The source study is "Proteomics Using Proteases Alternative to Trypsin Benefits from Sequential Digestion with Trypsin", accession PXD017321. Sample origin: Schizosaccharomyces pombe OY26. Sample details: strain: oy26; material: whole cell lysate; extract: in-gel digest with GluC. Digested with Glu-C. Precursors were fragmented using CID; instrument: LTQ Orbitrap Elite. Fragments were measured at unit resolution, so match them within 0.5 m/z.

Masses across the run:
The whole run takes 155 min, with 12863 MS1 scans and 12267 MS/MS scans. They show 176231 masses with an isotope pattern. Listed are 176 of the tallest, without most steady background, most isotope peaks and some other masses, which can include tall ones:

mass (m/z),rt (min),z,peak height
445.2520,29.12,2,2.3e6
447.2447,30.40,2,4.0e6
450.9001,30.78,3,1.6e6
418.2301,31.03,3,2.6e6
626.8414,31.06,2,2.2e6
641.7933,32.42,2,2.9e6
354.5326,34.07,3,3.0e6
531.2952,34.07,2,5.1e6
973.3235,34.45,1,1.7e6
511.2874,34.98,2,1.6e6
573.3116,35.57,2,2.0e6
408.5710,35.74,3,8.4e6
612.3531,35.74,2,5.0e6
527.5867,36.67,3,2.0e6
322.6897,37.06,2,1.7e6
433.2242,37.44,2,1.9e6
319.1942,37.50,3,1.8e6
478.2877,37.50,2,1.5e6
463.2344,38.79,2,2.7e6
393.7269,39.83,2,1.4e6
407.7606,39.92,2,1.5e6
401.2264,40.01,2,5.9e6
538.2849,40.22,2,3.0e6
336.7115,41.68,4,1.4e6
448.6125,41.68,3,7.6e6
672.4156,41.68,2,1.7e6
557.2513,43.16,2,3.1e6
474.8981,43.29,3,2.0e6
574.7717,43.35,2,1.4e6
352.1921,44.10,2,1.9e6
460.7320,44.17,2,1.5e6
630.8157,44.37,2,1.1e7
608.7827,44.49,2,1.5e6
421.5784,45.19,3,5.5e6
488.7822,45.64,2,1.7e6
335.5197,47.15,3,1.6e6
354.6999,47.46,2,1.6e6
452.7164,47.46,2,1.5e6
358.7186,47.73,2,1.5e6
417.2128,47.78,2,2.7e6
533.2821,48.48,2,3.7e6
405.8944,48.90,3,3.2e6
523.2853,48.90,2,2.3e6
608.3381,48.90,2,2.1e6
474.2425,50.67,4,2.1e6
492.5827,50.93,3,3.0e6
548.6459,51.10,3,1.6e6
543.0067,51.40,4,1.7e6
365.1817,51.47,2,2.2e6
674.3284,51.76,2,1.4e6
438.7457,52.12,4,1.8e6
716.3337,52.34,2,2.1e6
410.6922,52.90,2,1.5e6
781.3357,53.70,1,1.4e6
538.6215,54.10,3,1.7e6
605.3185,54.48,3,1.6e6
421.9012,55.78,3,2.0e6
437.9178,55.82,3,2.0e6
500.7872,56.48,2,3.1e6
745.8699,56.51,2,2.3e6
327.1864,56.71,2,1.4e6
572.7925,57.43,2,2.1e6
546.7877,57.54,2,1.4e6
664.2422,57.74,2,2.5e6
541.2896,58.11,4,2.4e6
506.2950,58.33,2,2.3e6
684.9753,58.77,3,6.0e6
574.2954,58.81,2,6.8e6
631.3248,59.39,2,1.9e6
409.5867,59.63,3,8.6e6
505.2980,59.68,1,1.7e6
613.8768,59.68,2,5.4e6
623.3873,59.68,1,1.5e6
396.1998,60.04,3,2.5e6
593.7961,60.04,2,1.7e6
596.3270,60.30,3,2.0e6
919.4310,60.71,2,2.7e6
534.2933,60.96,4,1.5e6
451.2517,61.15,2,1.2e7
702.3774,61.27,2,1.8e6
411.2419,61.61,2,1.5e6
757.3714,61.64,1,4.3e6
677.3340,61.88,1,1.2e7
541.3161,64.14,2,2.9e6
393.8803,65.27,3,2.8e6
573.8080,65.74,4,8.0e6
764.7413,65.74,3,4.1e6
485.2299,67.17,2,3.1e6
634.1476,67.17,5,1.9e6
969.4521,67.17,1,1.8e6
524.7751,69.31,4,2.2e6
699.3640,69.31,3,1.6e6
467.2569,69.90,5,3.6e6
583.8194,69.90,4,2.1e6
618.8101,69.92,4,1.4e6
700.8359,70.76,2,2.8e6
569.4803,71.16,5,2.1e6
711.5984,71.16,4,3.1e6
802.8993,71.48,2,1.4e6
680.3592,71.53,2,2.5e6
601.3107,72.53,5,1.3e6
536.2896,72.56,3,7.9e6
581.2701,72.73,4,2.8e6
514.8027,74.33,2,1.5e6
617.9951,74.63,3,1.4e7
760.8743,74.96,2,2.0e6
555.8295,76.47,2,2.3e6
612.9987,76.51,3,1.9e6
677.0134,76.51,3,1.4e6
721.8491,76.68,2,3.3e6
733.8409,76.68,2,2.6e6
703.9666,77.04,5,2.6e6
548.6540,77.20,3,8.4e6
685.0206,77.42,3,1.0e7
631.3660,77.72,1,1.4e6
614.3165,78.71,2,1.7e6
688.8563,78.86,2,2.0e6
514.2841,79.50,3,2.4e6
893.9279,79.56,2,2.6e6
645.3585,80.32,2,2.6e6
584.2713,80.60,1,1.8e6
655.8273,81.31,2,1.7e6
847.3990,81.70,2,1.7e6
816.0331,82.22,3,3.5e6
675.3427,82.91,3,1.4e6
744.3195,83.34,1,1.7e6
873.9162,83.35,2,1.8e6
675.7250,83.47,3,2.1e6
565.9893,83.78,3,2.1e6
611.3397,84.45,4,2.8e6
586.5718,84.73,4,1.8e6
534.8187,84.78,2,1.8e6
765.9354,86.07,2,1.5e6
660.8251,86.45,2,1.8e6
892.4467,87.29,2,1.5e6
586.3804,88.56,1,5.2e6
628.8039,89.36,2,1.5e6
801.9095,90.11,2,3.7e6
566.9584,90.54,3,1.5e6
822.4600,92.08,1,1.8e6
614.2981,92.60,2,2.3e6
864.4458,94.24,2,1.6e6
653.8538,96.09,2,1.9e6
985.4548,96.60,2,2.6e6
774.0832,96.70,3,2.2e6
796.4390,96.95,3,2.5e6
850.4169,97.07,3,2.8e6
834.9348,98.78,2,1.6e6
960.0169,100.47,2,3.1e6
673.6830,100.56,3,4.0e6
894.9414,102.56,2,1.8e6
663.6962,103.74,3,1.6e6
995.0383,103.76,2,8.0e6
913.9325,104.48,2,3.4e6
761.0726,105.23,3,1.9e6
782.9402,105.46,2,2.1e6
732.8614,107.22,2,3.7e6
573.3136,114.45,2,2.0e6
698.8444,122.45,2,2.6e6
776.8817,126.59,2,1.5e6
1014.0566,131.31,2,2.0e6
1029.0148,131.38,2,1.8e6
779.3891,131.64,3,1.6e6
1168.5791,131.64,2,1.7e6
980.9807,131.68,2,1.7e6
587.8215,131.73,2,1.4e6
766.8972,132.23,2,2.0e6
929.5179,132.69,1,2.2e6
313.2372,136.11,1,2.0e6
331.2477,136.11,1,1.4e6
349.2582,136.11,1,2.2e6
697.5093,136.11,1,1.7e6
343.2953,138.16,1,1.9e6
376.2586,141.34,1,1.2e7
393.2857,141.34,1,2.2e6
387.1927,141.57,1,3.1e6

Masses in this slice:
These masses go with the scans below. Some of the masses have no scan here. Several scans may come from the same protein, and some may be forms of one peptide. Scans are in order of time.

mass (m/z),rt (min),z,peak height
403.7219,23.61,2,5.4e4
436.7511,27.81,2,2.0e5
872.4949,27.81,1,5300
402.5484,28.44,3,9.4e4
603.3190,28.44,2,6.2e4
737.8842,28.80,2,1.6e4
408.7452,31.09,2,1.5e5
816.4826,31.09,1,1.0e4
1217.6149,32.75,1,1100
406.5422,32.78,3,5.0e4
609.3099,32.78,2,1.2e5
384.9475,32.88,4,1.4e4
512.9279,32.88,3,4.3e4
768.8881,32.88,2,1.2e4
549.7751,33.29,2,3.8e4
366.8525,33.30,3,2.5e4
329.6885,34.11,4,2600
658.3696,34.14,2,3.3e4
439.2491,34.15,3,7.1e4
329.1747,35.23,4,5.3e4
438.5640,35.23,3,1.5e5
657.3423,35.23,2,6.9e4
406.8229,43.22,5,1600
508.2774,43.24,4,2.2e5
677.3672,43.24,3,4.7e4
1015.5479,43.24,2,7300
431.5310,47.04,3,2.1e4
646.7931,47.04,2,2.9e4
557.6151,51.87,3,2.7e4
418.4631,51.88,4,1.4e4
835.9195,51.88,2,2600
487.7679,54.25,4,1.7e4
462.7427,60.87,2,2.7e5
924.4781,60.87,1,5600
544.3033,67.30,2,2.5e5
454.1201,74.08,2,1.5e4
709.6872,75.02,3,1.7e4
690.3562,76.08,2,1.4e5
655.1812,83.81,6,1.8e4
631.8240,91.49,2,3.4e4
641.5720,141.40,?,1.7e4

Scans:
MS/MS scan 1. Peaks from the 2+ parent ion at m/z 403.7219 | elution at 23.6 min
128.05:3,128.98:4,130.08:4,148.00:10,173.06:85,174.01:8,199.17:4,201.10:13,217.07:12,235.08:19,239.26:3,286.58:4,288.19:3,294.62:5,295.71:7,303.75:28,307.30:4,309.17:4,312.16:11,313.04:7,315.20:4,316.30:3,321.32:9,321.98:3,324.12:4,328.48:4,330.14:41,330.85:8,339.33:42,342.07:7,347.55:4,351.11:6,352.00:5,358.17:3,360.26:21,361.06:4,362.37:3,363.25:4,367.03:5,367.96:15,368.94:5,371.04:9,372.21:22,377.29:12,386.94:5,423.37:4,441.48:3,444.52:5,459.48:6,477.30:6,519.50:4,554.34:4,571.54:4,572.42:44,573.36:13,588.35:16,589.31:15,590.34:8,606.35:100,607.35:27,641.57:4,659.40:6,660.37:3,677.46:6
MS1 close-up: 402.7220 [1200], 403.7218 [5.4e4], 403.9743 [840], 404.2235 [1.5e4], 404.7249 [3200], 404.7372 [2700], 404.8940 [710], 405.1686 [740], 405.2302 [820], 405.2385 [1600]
Plausible peptides:
* SLSRKSE (0.99)
Interpreted peaks:
m/z 130.08: y1-H2O
m/z 148.00: y1
m/z 173.06: a2
m/z 201.10: b2
m/z 217.07: y2-H2O
m/z 235.08: y2
m/z 288.19: b3
m/z 303.75: y5(2+)
m/z 330.14: b6(2+)
m/z 360.26: y6(2+)
m/z 363.25: y3
m/z 554.34: b5-H2O
m/z 572.42: b5
m/z 573.36: b5 isotope
m/z 588.35: y5-H2O
m/z 606.35: y5
m/z 607.35: y5 isotope
m/z 659.40: b6
m/z 660.37: b6 isotope

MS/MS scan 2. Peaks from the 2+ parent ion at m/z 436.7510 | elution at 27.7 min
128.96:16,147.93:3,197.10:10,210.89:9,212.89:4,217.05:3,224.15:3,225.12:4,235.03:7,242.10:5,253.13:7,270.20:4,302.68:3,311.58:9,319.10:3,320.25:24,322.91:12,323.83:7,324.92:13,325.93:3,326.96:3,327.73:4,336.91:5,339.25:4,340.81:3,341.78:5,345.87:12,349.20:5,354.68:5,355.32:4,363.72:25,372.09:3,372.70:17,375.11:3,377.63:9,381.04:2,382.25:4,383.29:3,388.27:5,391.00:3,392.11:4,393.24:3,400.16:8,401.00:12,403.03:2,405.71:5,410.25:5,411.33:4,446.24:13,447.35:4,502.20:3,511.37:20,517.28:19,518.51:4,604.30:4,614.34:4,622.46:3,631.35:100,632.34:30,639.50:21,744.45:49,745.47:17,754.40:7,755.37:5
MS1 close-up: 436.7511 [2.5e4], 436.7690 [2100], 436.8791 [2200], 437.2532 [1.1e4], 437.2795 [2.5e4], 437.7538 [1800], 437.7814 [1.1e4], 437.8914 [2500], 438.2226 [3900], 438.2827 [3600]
Plausible peptides:
* KINAARAE (0.99)
Interpreted peaks:
m/z 147.93: y1
m/z 224.15: b2-H2O
m/z 225.12: b2-NH3
m/z 242.10: b2
m/z 339.25: b3-NH3
m/z 363.72: y7-H2O(2+) or b7(2+)
m/z 372.70: y7(2+)
m/z 375.11: y3
m/z 410.25: b4-NH3
m/z 446.24: y4
m/z 447.35: y4 isotope
m/z 517.28: y5
m/z 614.34: y6-NH3
m/z 631.35: y6
m/z 632.34: y6 isotope
m/z 744.45: y7
m/z 745.47: y7 isotope

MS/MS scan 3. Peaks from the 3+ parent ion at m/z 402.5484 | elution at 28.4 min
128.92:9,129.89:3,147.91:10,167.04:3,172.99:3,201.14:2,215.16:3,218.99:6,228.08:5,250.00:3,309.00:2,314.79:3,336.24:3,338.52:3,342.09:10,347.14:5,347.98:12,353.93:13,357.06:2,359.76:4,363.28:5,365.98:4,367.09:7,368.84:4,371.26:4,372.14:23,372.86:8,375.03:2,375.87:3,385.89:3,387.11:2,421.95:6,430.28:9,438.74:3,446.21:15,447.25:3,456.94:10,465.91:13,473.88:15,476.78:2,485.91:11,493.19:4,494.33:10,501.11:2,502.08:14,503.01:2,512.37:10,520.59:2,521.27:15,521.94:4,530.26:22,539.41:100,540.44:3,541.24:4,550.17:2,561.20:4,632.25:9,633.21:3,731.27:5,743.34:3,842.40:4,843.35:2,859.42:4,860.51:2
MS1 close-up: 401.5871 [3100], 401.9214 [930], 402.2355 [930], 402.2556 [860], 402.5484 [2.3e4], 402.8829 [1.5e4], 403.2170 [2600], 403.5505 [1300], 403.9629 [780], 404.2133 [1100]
Plausible peptides:
* KMRQTDVKAE (0.99)
Interpreted peaks:
m/z 147.91: y1
m/z 218.99: y2
m/z 347.14: y3
m/z 372.14: b6-NH3(2+) or b6-H2O(2+)
m/z 430.28: b7(2+)
m/z 446.21: y4
m/z 447.25: y4 isotope
m/z 473.88: y8(2+)
m/z 494.33: b8(2+)
m/z 521.27: b9-NH3(2+) or b9-H2O(2+)
m/z 530.26: b9(2+) or y9-H2O(2+)
m/z 539.41: y9(2+)
m/z 561.20: y5
m/z 859.42: b7
m/z 860.51: b7 isotope

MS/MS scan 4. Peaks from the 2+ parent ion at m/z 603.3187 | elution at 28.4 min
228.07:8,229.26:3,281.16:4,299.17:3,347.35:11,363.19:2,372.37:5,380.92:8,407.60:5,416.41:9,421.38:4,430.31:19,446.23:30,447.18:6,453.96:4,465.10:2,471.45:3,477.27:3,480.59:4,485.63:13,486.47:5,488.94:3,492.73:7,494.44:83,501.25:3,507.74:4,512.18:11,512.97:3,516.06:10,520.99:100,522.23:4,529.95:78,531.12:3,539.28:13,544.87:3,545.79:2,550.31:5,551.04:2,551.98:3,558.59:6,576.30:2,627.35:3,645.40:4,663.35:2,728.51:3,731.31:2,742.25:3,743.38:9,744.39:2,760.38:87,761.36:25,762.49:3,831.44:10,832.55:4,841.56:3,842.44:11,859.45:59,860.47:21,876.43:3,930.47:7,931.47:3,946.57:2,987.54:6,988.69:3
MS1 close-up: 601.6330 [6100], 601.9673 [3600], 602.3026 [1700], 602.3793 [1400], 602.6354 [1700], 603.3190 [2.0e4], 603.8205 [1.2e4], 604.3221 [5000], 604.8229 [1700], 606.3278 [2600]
The same neutral mass as scan 3, at another charge and at about the same time. Shared peaks include that scan's b7, b7(2+), b8(2+), y3, y4 and y9(2+).
Plausible peptides:
* KMRQTDVKAE (0.99)
Interpreted peaks:
m/z 281.16: y5(2+)
m/z 347.35: y3
m/z 380.92: b6(2+)
m/z 416.41: b3
m/z 430.31: b7(2+)
m/z 446.23: y4
m/z 447.18: y4 isotope
m/z 494.44: b8(2+)
m/z 520.99: b9-H2O(2+)
m/z 529.95: b9(2+)
m/z 539.28: y9(2+)
m/z 627.35: b5-H2O
m/z 645.40: b5
m/z 743.38: b6-NH3
m/z 744.39: b6-NH3 isotope
m/z 760.38: b6
m/z 761.36: b6 isotope
m/z 831.44: a7
m/z 842.44: b7-NH3
m/z 859.45: b7
m/z 860.47: b7 isotope
m/z 946.57: y8
m/z 987.54: b8
m/z 988.69: b8 isotope

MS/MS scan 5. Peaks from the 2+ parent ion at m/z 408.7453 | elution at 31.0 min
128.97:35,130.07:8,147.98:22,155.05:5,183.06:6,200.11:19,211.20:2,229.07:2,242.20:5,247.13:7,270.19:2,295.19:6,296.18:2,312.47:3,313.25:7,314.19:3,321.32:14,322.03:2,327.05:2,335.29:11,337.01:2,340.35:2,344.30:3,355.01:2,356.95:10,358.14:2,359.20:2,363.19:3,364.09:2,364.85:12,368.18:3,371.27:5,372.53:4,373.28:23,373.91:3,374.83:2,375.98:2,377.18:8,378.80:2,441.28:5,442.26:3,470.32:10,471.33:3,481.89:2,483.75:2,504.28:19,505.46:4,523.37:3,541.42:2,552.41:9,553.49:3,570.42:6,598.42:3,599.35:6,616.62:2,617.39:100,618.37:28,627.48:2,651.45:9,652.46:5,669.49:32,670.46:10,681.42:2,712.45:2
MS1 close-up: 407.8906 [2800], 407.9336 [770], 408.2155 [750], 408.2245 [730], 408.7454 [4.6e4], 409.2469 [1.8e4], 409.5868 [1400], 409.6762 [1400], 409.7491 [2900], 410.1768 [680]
Plausible peptides:
* AKLKEVE (0.99)
Interpreted peaks:
m/z 147.98: y1
m/z 183.06: b2-NH3
m/z 200.11: b2
m/z 247.13: y2
m/z 295.19: b3-H2O
m/z 313.25: b3
m/z 335.29: b6(2+)
m/z 373.28: y6(2+)
m/z 441.28: b4
m/z 504.28: y4
m/z 505.46: y4 isotope
m/z 552.41: b5-H2O
m/z 570.42: b5
m/z 599.35: y5-H2O
m/z 617.39: y5
m/z 618.37: y5 isotope
m/z 651.45: b6-H2O
m/z 669.49: b6
m/z 670.46: b6 isotope

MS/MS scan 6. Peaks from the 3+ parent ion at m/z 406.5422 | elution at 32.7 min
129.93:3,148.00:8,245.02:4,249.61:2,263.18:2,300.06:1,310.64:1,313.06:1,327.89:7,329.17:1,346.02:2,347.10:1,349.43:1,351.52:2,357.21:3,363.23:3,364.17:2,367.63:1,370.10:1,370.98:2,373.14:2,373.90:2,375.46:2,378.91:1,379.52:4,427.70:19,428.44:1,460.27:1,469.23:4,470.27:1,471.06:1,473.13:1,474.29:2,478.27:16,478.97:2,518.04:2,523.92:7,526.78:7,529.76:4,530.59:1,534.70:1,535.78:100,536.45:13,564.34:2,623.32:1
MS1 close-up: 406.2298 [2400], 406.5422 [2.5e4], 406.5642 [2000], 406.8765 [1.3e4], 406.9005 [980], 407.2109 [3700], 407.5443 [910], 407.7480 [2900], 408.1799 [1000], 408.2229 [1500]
Plausible peptides:
* KINAARAETDE (0.99)
Interpreted peaks:
m/z 148.00: y1
m/z 245.02: y2-H2O
m/z 249.61: b5(2+)
m/z 327.89: b6(2+)
m/z 363.23: b7(2+)
m/z 427.70: b8(2+)
m/z 478.27: b9(2+)
m/z 535.78: b10(2+)

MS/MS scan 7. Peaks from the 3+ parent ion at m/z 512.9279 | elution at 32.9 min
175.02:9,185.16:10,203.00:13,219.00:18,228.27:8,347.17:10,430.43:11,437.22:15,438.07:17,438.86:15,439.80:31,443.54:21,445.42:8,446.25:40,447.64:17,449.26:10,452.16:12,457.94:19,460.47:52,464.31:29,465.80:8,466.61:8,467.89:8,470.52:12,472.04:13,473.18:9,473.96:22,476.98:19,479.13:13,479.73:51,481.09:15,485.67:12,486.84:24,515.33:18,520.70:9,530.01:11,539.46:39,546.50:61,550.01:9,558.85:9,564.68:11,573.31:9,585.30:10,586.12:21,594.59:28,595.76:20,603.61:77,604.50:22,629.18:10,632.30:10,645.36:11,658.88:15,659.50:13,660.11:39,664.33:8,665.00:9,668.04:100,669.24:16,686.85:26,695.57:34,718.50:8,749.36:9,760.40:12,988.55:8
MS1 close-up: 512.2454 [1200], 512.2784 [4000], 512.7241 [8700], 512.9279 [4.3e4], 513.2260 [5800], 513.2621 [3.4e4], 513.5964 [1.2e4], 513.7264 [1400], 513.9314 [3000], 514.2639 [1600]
Against scan 3, the neutral mass is about 331.14 Da heavier. Shared peaks include that scan's y2, y3, y4, y8(2+) and y9(2+). Shifted by that mass, divided by the ion's charge: scan 3's b8(2+) to 660.11 (b11(2+) here).
Plausible peptides:
* TTEKMRQTDVKAE (0.99)
Interpreted peaks:
m/z 175.02: a2
m/z 185.16: b2-H2O
m/z 203.00: b2
m/z 219.00: y2
m/z 347.17: y3
m/z 445.42: y11(3+)
m/z 446.25: y4
m/z 460.47: b4
m/z 473.96: y8(2+)
m/z 479.73: b8-H2O(2+) or y12(3+)
m/z 539.46: y9(2+)
m/z 546.50: b9(2+)
m/z 573.31: b5-H2O
m/z 603.61: y10(2+)
m/z 660.11: b11(2+)
m/z 668.04: y11(2+)
m/z 695.57: b12(2+)
m/z 718.50: y12(2+)

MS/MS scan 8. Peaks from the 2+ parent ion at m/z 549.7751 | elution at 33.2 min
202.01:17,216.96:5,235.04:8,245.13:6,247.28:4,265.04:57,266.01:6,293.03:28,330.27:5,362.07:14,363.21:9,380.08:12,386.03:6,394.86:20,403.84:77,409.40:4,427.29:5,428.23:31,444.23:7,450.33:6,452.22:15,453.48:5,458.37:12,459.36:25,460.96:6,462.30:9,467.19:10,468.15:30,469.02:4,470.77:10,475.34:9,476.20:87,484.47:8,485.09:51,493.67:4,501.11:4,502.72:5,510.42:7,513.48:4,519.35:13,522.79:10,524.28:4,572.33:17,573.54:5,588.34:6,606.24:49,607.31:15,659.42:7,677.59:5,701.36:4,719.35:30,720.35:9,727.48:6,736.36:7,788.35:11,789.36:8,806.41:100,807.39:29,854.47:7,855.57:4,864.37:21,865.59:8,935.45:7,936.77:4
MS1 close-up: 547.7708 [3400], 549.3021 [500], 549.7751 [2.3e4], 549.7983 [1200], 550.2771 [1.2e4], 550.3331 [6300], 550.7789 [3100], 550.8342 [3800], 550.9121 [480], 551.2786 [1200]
Relative to scan 1, the neutral mass is about 292.11 Da heavier. The peaks in common include that scan's y2 and y5. Moved by the same mass, divided by the ion's charge: scan 1's b5 to 864.37 (b7 here), b6(2+) to 476.20 (b8(2+) here).
Plausible peptides:
* YESLSRKSE (0.99)
Interpreted peaks:
m/z 216.96: y2-H2O
m/z 235.04: y2
m/z 265.04: a2
m/z 293.03: b2
m/z 362.07: b3-H2O
m/z 380.08: b3
m/z 394.86: y7-H2O(2+)
m/z 403.84: y7(2+)
m/z 459.36: y8-H2O(2+)
m/z 468.15: y8(2+)
m/z 476.20: b8(2+)
m/z 519.35: y4
m/z 588.34: y5-H2O
m/z 606.24: y5
m/z 607.31: y5 isotope
m/z 701.36: y6-H2O
m/z 719.35: y6
m/z 720.35: y6 isotope
m/z 736.36: b6
m/z 788.35: y7-H2O
m/z 806.41: y7
m/z 807.39: y7 isotope
m/z 864.37: b7
m/z 935.45: y8

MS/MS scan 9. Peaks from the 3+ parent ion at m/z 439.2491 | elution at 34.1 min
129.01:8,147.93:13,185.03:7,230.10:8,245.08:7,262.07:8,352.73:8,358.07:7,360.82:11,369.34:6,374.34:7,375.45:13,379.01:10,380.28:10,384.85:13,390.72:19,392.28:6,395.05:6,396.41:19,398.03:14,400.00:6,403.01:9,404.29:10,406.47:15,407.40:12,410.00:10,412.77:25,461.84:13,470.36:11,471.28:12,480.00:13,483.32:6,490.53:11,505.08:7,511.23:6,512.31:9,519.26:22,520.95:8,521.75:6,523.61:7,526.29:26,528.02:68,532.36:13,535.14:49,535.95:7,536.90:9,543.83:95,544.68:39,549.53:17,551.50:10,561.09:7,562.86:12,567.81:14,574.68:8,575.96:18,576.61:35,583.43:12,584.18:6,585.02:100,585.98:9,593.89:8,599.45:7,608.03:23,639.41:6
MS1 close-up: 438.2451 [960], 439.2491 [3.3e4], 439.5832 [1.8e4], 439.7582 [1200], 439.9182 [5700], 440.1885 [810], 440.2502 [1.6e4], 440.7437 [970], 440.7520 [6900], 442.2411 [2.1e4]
Plausible peptides:
* TKQLRLKADNE (0.99)
Interpreted peaks:
m/z 147.93: y1
m/z 230.10: b2
m/z 262.07: y2
m/z 358.07: b3
m/z 470.36: b8(2+)
m/z 471.28: b4
m/z 480.00: y8(2+)
m/z 528.02: b9(2+)
m/z 543.83: y9(2+)
m/z 585.02: b10(2+)
m/z 608.03: y10(2+)

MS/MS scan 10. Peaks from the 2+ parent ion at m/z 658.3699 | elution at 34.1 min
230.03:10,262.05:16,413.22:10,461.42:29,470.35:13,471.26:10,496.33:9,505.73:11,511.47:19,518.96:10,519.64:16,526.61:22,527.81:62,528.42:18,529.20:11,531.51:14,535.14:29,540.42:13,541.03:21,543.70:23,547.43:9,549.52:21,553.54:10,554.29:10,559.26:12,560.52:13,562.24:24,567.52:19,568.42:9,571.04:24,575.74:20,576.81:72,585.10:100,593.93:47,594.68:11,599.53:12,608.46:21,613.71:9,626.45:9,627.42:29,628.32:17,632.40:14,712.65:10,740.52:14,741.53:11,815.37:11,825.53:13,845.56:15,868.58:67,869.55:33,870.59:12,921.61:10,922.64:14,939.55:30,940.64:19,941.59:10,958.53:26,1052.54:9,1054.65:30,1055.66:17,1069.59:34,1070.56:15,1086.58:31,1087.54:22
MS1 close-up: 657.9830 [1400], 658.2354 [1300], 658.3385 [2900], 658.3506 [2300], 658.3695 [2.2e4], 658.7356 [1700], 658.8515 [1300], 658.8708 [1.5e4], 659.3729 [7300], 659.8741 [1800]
Same neutral mass as scan 9, in a different charge state and at about the same time. Shared peaks include scan 9's b2, b4, b9(2+), b10(2+) and y2.
Plausible peptides:
* TKQLRLKADNE (0.99)
Interpreted peaks:
m/z 230.03: b2
m/z 262.05: y2
m/z 471.26: b4
m/z 527.81: b9(2+)
m/z 559.26: y5-NH3
m/z 585.10: b10(2+)
m/z 627.42: b5
m/z 740.52: b6
m/z 845.56: y7
m/z 868.58: b7
m/z 869.55: b7 isotope
m/z 921.61: b8-H2O
m/z 939.55: b8
m/z 940.64: b8 isotope
m/z 958.53: y8
m/z 1054.65: b9
m/z 1055.66: b9 isotope
m/z 1069.59: y9-NH3
m/z 1070.56: y9-NH3 isotope
m/z 1086.58: y9
m/z 1087.54: y9 isotope

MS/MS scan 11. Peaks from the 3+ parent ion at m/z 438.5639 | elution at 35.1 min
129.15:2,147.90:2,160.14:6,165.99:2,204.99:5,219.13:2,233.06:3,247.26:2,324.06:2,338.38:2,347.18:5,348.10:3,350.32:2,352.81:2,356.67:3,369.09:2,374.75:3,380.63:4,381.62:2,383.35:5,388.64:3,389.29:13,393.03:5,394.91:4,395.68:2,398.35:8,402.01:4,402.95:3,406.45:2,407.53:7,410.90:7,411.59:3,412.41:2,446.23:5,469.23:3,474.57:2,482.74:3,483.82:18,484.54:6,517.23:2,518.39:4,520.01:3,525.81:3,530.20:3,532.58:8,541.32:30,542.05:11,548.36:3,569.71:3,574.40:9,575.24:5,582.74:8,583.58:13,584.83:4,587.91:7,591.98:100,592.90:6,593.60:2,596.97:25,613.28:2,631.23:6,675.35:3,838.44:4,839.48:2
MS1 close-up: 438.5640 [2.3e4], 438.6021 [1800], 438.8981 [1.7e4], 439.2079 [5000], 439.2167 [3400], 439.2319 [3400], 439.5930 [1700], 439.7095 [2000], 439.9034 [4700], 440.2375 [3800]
Plausible peptides:
* MTDKYTKVKAE (0.99)
Interpreted peaks:
m/z 147.90: y1
m/z 219.13: y2
m/z 233.06: b2
m/z 347.18: y3
m/z 446.23: y4
m/z 483.82: y8(2+)
m/z 541.32: y9(2+)
m/z 574.40: y5
m/z 583.58: b10(2+) or y10-NH3(2+)
m/z 591.98: y10(2+)
m/z 675.35: y6
m/z 838.44: y7
m/z 839.48: y7 isotope

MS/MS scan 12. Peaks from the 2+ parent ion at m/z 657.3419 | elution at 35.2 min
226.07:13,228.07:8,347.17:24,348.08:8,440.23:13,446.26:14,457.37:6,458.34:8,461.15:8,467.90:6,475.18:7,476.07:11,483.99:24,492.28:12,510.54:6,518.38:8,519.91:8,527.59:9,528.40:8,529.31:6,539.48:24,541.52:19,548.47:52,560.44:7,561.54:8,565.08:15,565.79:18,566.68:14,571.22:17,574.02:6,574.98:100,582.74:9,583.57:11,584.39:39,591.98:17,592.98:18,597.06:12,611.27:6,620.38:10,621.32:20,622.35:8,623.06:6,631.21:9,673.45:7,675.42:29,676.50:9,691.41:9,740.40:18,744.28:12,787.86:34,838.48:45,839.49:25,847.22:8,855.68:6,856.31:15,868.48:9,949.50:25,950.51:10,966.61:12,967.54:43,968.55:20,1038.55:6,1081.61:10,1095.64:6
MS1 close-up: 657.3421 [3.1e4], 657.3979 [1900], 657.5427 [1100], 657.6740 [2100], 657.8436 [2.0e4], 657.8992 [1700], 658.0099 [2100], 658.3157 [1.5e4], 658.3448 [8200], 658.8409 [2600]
Same neutral mass as scan 11, in a different charge state and at about the same time. The peaks in common include scan 11's y3, y4, y6, y7, y8(2+), y9(2+) and y10(2+).
Plausible peptides:
* MTDKYTKVKAE (0.99)
Interpreted peaks:
m/z 347.17: y3
m/z 446.26: y4
m/z 458.34: b4-H2O
m/z 483.99: y8(2+)
m/z 541.52: y9(2+)
m/z 548.47: b9(2+)
m/z 574.98: b10-H2O(2+)
m/z 591.98: y10(2+)
m/z 611.27: a5
m/z 621.32: b5-H2O
m/z 675.42: y6
m/z 676.50: y6 isotope
m/z 740.40: b6
m/z 838.48: y7
m/z 839.49: y7 isotope
m/z 868.48: b7
m/z 949.50: b8-H2O
m/z 966.61: y8
m/z 967.54: b8
m/z 968.55: b8 isotope
m/z 1081.61: y9
m/z 1095.64: b9

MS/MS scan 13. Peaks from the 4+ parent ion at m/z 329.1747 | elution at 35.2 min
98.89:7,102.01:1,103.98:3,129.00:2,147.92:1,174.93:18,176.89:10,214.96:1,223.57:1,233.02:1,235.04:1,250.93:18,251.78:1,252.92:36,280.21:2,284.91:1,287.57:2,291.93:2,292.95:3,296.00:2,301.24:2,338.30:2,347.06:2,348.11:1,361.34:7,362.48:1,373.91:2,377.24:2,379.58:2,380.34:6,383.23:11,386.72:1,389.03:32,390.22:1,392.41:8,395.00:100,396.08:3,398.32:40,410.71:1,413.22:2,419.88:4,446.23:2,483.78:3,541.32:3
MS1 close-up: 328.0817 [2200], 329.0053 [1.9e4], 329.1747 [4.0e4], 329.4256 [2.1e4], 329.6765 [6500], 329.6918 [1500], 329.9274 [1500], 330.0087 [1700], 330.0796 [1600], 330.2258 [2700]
Same neutral mass as scan 11, at another charge and at about the same time. Recurring here: scan 11's y4, y8(2+) and y9(2+).
Plausible peptides:
* MTDKYTKVKAE (0.99)
Interpreted peaks:
m/z 174.93: b3(2+)
m/z 395.00: y10(3+)
m/z 419.88: y7(2+)
m/z 446.23: y4
m/z 483.78: y8(2+)
m/z 541.32: y9(2+)

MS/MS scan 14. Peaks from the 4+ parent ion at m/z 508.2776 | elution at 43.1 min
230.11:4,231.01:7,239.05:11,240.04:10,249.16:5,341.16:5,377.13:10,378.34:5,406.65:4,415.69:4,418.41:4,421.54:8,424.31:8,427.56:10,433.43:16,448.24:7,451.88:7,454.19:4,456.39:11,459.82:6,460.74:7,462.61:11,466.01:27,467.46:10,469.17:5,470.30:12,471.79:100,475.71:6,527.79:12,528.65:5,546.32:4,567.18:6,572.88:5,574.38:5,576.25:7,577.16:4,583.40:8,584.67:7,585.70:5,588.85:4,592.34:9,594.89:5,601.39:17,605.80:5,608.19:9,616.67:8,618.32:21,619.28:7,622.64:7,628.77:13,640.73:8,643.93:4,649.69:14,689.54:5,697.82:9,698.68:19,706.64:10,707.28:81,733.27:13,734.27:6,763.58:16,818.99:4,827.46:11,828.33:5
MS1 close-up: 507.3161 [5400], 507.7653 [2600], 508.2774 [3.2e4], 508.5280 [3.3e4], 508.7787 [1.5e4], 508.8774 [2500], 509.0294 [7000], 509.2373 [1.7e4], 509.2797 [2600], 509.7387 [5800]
Compared with scan 9, this peptide measures about 714.36 Da heavier. The peaks in common include that scan's b2, b8(2+) and b9(2+).
Plausible peptides:
* TKQLRLKADNEDIQKTE (0.99)
Interpreted peaks:
m/z 230.11: b2
m/z 231.01: y2-H2O
m/z 249.16: y2
m/z 341.16: b3-NH3
m/z 377.13: y3
m/z 433.43: b11(3+)
m/z 454.19: b4-NH3
m/z 470.30: b8(2+)
m/z 471.79: b12(3+)
m/z 527.79: b9(2+)
m/z 618.32: y5
m/z 619.28: y5 isotope
m/z 649.69: b11(2+)
m/z 697.82: b12-H2O(2+)
m/z 707.28: b12(2+)
m/z 733.27: y6
m/z 734.27: y6 isotope
m/z 763.58: b13(2+)
m/z 827.46: b14(2+)

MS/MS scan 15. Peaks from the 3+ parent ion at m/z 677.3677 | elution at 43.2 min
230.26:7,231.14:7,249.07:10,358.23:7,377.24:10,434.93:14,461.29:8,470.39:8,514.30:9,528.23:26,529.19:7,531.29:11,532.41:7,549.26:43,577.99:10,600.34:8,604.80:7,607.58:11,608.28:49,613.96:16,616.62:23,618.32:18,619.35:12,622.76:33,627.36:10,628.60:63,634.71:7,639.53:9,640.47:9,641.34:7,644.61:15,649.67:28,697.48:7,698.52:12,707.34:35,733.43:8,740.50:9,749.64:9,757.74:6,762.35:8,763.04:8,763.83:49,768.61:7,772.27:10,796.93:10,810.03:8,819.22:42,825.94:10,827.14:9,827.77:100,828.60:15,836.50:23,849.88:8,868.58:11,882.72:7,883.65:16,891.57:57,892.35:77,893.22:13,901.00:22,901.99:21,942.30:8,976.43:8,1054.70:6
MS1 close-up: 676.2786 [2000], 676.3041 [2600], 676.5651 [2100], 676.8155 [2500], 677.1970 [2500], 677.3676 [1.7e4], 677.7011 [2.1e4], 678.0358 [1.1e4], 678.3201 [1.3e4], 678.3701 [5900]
Same neutral mass as scan 14, at another charge and at about the same time. Shared peaks include that scan's b11(2+), b12(2+), b13(2+), b14(2+), y2, y3, y5 and y6.
Plausible peptides:
* TKQLRLKADNEDIQKTE (0.99)
Interpreted peaks:
m/z 230.26: b2
m/z 231.14: y2-H2O
m/z 249.07: y2
m/z 358.23: b3
m/z 377.24: y3
m/z 434.93: b7(2+)
m/z 461.29: b8-H2O(2+)
m/z 470.39: b8(2+)
m/z 528.23: b9(2+)
m/z 600.34: y5-H2O
m/z 618.32: y5
m/z 627.36: b5
m/z 628.60: b16(3+)
m/z 649.67: b11(2+)
m/z 707.34: b12(2+)
m/z 733.43: y6
m/z 740.50: b6
m/z 763.83: b13(2+)
m/z 827.77: b14(2+)
m/z 868.58: b7
m/z 882.72: b15-H2O(2+)
m/z 891.57: b15(2+)
m/z 901.00: y15(2+)
m/z 942.30: b16(2+)
m/z 976.43: y8
m/z 1054.70: b9

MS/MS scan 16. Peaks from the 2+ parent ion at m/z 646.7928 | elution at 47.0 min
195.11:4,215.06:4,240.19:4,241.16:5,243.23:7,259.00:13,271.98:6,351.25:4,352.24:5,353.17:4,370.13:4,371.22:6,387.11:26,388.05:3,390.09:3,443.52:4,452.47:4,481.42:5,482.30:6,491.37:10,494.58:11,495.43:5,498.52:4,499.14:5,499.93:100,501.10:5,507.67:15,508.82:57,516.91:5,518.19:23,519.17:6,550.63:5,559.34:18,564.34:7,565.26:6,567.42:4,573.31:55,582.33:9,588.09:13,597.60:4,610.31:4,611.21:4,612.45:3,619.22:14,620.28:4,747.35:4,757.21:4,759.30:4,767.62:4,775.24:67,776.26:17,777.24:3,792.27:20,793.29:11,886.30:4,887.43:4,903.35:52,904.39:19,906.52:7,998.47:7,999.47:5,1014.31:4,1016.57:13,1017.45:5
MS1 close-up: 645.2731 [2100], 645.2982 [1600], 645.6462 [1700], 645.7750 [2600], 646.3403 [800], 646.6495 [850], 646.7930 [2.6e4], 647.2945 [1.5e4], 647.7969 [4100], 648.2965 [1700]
Plausible peptides:
* RDDMEQKLEE (0.99)
Interpreted peaks:
m/z 259.00: y2-H2O
m/z 370.13: b3-NH3
m/z 387.11: b3
m/z 388.05: b3 isotope
m/z 390.09: y3
m/z 508.82: b8(2+)
m/z 518.19: b4 or y4
m/z 573.31: b9(2+)
m/z 619.22: a5
m/z 757.21: b6-H2O
m/z 775.24: y6 or b6
m/z 886.30: b7-NH3
m/z 903.35: b7
m/z 904.39: b7 isotope
m/z 906.52: y7
m/z 998.47: b8-H2O
m/z 1016.57: b8
m/z 1017.45: b8 isotope

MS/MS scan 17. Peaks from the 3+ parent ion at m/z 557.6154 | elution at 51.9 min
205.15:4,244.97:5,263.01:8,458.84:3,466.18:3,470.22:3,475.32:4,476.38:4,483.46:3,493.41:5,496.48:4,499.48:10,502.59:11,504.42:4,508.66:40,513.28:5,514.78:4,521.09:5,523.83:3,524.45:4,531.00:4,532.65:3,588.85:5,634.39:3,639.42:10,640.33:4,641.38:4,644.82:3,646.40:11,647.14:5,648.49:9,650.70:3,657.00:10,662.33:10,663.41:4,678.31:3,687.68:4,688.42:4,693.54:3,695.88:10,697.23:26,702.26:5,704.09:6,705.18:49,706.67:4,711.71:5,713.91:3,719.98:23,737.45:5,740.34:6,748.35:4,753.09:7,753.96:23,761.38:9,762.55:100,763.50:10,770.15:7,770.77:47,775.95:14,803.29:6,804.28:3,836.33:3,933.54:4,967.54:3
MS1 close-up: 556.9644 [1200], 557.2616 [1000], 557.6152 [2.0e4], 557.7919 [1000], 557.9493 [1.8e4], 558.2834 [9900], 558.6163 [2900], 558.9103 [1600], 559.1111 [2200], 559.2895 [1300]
Compared with scan 11, the neutral mass is about 357.15 Da heavier. Moved by the same mass, divided by the ion's charge: scan 11's y4 to 803.29 (y7 here), y8(2+) to 662.33 (y11(2+) here), y9(2+) to 719.98 (y12(2+) here), y10(2+) to 770.77 (y13(2+) here).
Plausible peptides:
* MTDKYTKVKAELDE (0.99)
Interpreted peaks:
m/z 244.97: y2-H2O
m/z 263.01: y2
m/z 466.18: y8(2+)
m/z 508.66: b13(3+)
m/z 639.42: b11-H2O(2+) or b5
m/z 648.49: b11(2+)
m/z 662.33: y11(2+)
m/z 695.88: b12-H2O(2+)
m/z 705.18: b12(2+)
m/z 719.98: y12(2+)
m/z 740.34: b6
m/z 761.38: y13-H2O(2+)
m/z 762.55: b13(2+)
m/z 770.77: y13(2+)
m/z 803.29: y7
m/z 804.28: y7 isotope
m/z 967.54: b8

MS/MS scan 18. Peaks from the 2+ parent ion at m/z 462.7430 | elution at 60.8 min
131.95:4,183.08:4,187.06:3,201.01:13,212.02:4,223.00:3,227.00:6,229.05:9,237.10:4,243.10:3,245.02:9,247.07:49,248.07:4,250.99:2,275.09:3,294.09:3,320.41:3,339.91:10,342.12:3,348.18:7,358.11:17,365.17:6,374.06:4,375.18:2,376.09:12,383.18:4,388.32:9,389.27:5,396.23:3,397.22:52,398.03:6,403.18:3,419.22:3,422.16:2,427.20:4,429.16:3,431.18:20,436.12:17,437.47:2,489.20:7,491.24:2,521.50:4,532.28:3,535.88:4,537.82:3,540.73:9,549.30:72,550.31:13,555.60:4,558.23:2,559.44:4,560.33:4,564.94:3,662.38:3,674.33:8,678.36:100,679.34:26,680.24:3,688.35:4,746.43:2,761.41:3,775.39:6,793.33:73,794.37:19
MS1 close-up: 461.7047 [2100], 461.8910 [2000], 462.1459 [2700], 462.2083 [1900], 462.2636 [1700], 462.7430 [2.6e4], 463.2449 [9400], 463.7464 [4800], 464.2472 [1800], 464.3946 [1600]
Plausible peptides:
* VHQALEDL (0.99)
Interpreted peaks:
m/z 229.05: y2-H2O
m/z 237.10: b2
m/z 247.07: y2
m/z 339.91: b6(2+)
m/z 348.18: b3-NH3
m/z 358.11: y3-H2O
m/z 365.17: b3
m/z 376.09: y3
m/z 388.32: b7-H2O(2+)
m/z 397.22: b7(2+)
m/z 419.22: b4-NH3
m/z 436.12: b4
m/z 489.20: y4
m/z 532.28: b5-NH3
m/z 549.30: b5
m/z 550.31: b5 isotope
m/z 678.36: b6
m/z 679.34: b6 isotope
m/z 688.35: y6
m/z 775.39: b7-H2O
m/z 793.33: b7
m/z 794.37: b7 isotope

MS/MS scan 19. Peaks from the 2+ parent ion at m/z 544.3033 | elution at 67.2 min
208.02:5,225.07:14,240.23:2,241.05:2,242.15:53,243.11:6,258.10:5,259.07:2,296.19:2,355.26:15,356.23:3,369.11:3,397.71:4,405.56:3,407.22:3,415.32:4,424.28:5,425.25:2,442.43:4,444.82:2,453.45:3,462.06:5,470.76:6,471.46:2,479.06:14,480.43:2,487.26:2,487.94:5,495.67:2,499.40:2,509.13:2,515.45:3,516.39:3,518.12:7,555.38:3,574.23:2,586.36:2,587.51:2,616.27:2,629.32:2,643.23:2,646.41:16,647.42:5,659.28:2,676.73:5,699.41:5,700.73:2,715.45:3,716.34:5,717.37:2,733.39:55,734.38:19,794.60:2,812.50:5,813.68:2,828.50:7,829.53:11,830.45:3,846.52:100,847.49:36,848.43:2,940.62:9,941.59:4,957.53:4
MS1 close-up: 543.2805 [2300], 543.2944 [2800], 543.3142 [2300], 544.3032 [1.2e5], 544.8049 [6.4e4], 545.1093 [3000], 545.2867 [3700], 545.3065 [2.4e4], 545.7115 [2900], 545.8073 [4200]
Plausible peptides:
* LQLSLKEQE (0.99)
Interpreted peaks:
m/z 225.07: b2-NH3
m/z 242.15: b2
m/z 258.10: y2-H2O
m/z 355.26: b3
m/z 356.23: b3 isotope
m/z 424.28: b4-H2O
m/z 442.43: b4
m/z 479.06: y8-H2O(2+)
m/z 555.38: b5
m/z 629.32: y5-NH3
m/z 646.41: y5
m/z 647.42: y5 isotope
m/z 715.45: y6-H2O
m/z 716.34: y6-NH3
m/z 717.37: y6-NH3 isotope
m/z 733.39: y6
m/z 734.38: y6 isotope
m/z 812.50: b7
m/z 813.68: b7 isotope
m/z 828.50: y7-H2O
m/z 829.53: y7-NH3
m/z 830.45: y7-NH3 isotope
m/z 846.52: y7
m/z 847.49: y7 isotope
m/z 940.62: b8
m/z 941.59: b8 isotope
m/z 957.53: y8-NH3

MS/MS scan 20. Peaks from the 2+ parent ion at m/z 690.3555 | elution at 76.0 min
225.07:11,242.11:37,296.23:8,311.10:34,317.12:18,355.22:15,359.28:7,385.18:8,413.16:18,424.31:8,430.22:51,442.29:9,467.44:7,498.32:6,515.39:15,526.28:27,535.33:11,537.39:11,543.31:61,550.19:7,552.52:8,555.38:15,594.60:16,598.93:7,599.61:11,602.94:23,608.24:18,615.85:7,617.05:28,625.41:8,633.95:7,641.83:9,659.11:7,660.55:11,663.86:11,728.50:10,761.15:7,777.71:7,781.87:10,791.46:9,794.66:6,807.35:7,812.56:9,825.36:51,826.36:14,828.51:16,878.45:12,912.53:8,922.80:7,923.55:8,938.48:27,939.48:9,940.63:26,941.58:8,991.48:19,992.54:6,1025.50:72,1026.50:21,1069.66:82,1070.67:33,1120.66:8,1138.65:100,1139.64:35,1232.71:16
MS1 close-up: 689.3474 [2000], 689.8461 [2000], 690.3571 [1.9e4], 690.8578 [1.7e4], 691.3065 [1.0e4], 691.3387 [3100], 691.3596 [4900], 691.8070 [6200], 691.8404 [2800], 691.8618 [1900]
Compared with scan 19, the neutral mass is about 292.10 Da heavier. Shared peaks include scan 19's b2, b3, b4, b5, b7 and b8. Moved by the same mass: that scan's y5 to 938.48 (y7 here), y6 to 1025.50 (y8 here), y7 to 1138.65 (y9 here).
Plausible peptides:
* LQLSLKEQEYE (0.99)
Interpreted peaks:
m/z 225.07: b2-NH3
m/z 242.11: b2
m/z 311.10: y2
m/z 355.22: b3
m/z 413.16: y6(2+)
m/z 424.31: b4-H2O
m/z 442.29: b4
m/z 535.33: b9(2+)
m/z 537.39: b5-H2O
m/z 550.19: y4-H2O
m/z 555.38: b5
m/z 617.05: b10(2+)
m/z 633.95: y10(2+)
m/z 807.35: y6-H2O
m/z 812.56: b7
m/z 825.36: y6
m/z 826.36: y6 isotope
m/z 912.53: a8
m/z 923.55: b8-NH3
m/z 938.48: y7
m/z 939.48: y7 isotope
m/z 940.63: b8
m/z 941.58: b8 isotope
m/z 1025.50: y8
m/z 1026.50: y8 isotope
m/z 1069.66: b9
m/z 1070.67: b9 isotope
m/z 1138.65: y9
m/z 1139.64: y9 isotope
m/z 1232.71: b10

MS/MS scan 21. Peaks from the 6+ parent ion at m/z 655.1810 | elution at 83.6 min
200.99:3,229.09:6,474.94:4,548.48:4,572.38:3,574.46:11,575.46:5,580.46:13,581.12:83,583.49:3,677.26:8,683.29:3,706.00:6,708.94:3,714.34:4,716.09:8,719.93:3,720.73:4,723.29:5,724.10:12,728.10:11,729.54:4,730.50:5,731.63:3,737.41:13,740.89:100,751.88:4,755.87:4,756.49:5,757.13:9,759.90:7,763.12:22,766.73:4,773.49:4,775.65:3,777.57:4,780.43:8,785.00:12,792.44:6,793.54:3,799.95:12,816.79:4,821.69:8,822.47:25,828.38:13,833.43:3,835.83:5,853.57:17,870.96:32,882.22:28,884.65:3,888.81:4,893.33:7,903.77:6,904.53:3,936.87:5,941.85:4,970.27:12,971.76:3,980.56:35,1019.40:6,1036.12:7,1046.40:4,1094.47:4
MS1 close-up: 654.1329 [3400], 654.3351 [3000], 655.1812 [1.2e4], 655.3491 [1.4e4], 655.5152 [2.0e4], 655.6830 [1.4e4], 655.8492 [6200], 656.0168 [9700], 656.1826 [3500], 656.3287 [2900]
Plausible peptides: no peptide assigned

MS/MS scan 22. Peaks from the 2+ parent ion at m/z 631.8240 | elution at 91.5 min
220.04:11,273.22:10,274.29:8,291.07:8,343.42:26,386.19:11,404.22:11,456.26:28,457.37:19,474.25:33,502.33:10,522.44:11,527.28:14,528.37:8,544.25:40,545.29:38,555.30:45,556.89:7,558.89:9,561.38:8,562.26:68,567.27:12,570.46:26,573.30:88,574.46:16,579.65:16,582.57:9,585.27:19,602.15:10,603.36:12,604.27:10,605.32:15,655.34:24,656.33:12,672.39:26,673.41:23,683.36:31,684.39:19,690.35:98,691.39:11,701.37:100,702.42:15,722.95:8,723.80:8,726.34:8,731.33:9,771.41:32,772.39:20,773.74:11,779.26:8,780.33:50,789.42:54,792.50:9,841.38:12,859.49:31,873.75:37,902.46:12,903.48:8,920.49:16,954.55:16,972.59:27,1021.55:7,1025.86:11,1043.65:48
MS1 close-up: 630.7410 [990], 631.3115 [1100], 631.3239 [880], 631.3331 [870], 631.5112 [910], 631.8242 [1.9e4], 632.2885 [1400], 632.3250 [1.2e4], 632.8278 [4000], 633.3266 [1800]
Plausible peptides:
* AGLTMVQGTLANS (0.99)
Interpreted peaks:
m/z 220.04: y2
m/z 291.07: y3
m/z 386.19: y4-H2O
m/z 404.22: y4
m/z 456.26: b5-H2O
m/z 474.25: b5
m/z 555.30: b6-H2O
m/z 562.26: y6
m/z 573.30: b6
m/z 574.46: b6 isotope
m/z 672.39: y7-H2O
m/z 683.36: b7-H2O
m/z 690.35: y7
m/z 691.39: y7 isotope
m/z 701.37: b7
m/z 702.42: b7 isotope
m/z 789.42: y8
m/z 841.38: b9-H2O
m/z 859.49: b9
m/z 902.46: y9-H2O
m/z 920.49: y9
m/z 954.55: b10-H2O
m/z 972.59: b10
m/z 1021.55: y10
m/z 1043.65: b11

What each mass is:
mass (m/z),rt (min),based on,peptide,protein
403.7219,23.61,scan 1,SLSRKSE,cdc8
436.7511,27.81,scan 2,KINAARAE,cdc8
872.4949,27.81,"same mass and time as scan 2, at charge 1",KINAARAE,cdc8
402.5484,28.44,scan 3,KMRQTDVKAE,cdc8
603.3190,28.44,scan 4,KMRQTDVKAE,cdc8
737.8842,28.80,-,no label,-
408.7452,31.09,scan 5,AKLKEVE,cdc8
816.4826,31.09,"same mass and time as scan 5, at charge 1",AKLKEVE,cdc8
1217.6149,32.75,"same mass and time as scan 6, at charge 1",KINAARAETDE,cdc8
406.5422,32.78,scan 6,KINAARAETDE,cdc8
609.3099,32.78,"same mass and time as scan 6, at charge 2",KINAARAETDE,cdc8
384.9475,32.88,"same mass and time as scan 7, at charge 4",TTEKMRQTDVKAE,cdc8
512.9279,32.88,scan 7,TTEKMRQTDVKAE,cdc8
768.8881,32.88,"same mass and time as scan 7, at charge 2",TTEKMRQTDVKAE,cdc8
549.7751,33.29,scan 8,YESLSRKSE,cdc8
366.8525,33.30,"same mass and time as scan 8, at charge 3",YESLSRKSE,cdc8
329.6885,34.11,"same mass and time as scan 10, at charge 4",TKQLRLKADNE,cdc8
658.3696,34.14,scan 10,TKQLRLKADNE,cdc8
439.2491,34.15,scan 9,TKQLRLKADNE,cdc8
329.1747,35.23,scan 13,MTDKYTKVKAE,cdc8
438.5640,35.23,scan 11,MTDKYTKVKAE,cdc8
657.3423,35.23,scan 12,MTDKYTKVKAE,cdc8
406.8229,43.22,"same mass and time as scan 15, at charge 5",TKQLRLKADNEDIQKTE,cdc8
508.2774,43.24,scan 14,TKQLRLKADNEDIQKTE,cdc8
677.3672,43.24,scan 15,TKQLRLKADNEDIQKTE,cdc8
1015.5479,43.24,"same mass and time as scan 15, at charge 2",TKQLRLKADNEDIQKTE,cdc8
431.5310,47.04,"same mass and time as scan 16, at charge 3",RDDMEQKLEE,cdc8
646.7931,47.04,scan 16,RDDMEQKLEE,cdc8
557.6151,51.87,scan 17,MTDKYTKVKAELDE,cdc8
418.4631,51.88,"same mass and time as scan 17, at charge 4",MTDKYTKVKAELDE,cdc8
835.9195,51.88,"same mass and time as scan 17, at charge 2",MTDKYTKVKAELDE,cdc8
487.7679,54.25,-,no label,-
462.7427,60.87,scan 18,VHQALEDL,cdc8
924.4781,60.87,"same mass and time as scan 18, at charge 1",VHQALEDL,cdc8
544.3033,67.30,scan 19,LQLSLKEQE,cdc8
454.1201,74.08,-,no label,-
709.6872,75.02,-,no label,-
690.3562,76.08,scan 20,LQLSLKEQEYE,cdc8
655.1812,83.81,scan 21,no label,-
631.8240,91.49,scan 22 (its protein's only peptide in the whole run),AGLTMVQGTLANS,rpa43 (rests on one peptide)
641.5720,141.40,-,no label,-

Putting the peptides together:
- Scans 1, 2, 3, 4, 5, 6, 7, 8, 9, 10, 11, 12, 13, 14, 15, 16, 17, 18, 19 and 20: 15 peptides of Tropomyosin (cdc8, Q02088). These scans cover residues 7-17, 27-51, 64-80, 105-117 and 130-161 of its 161 residues.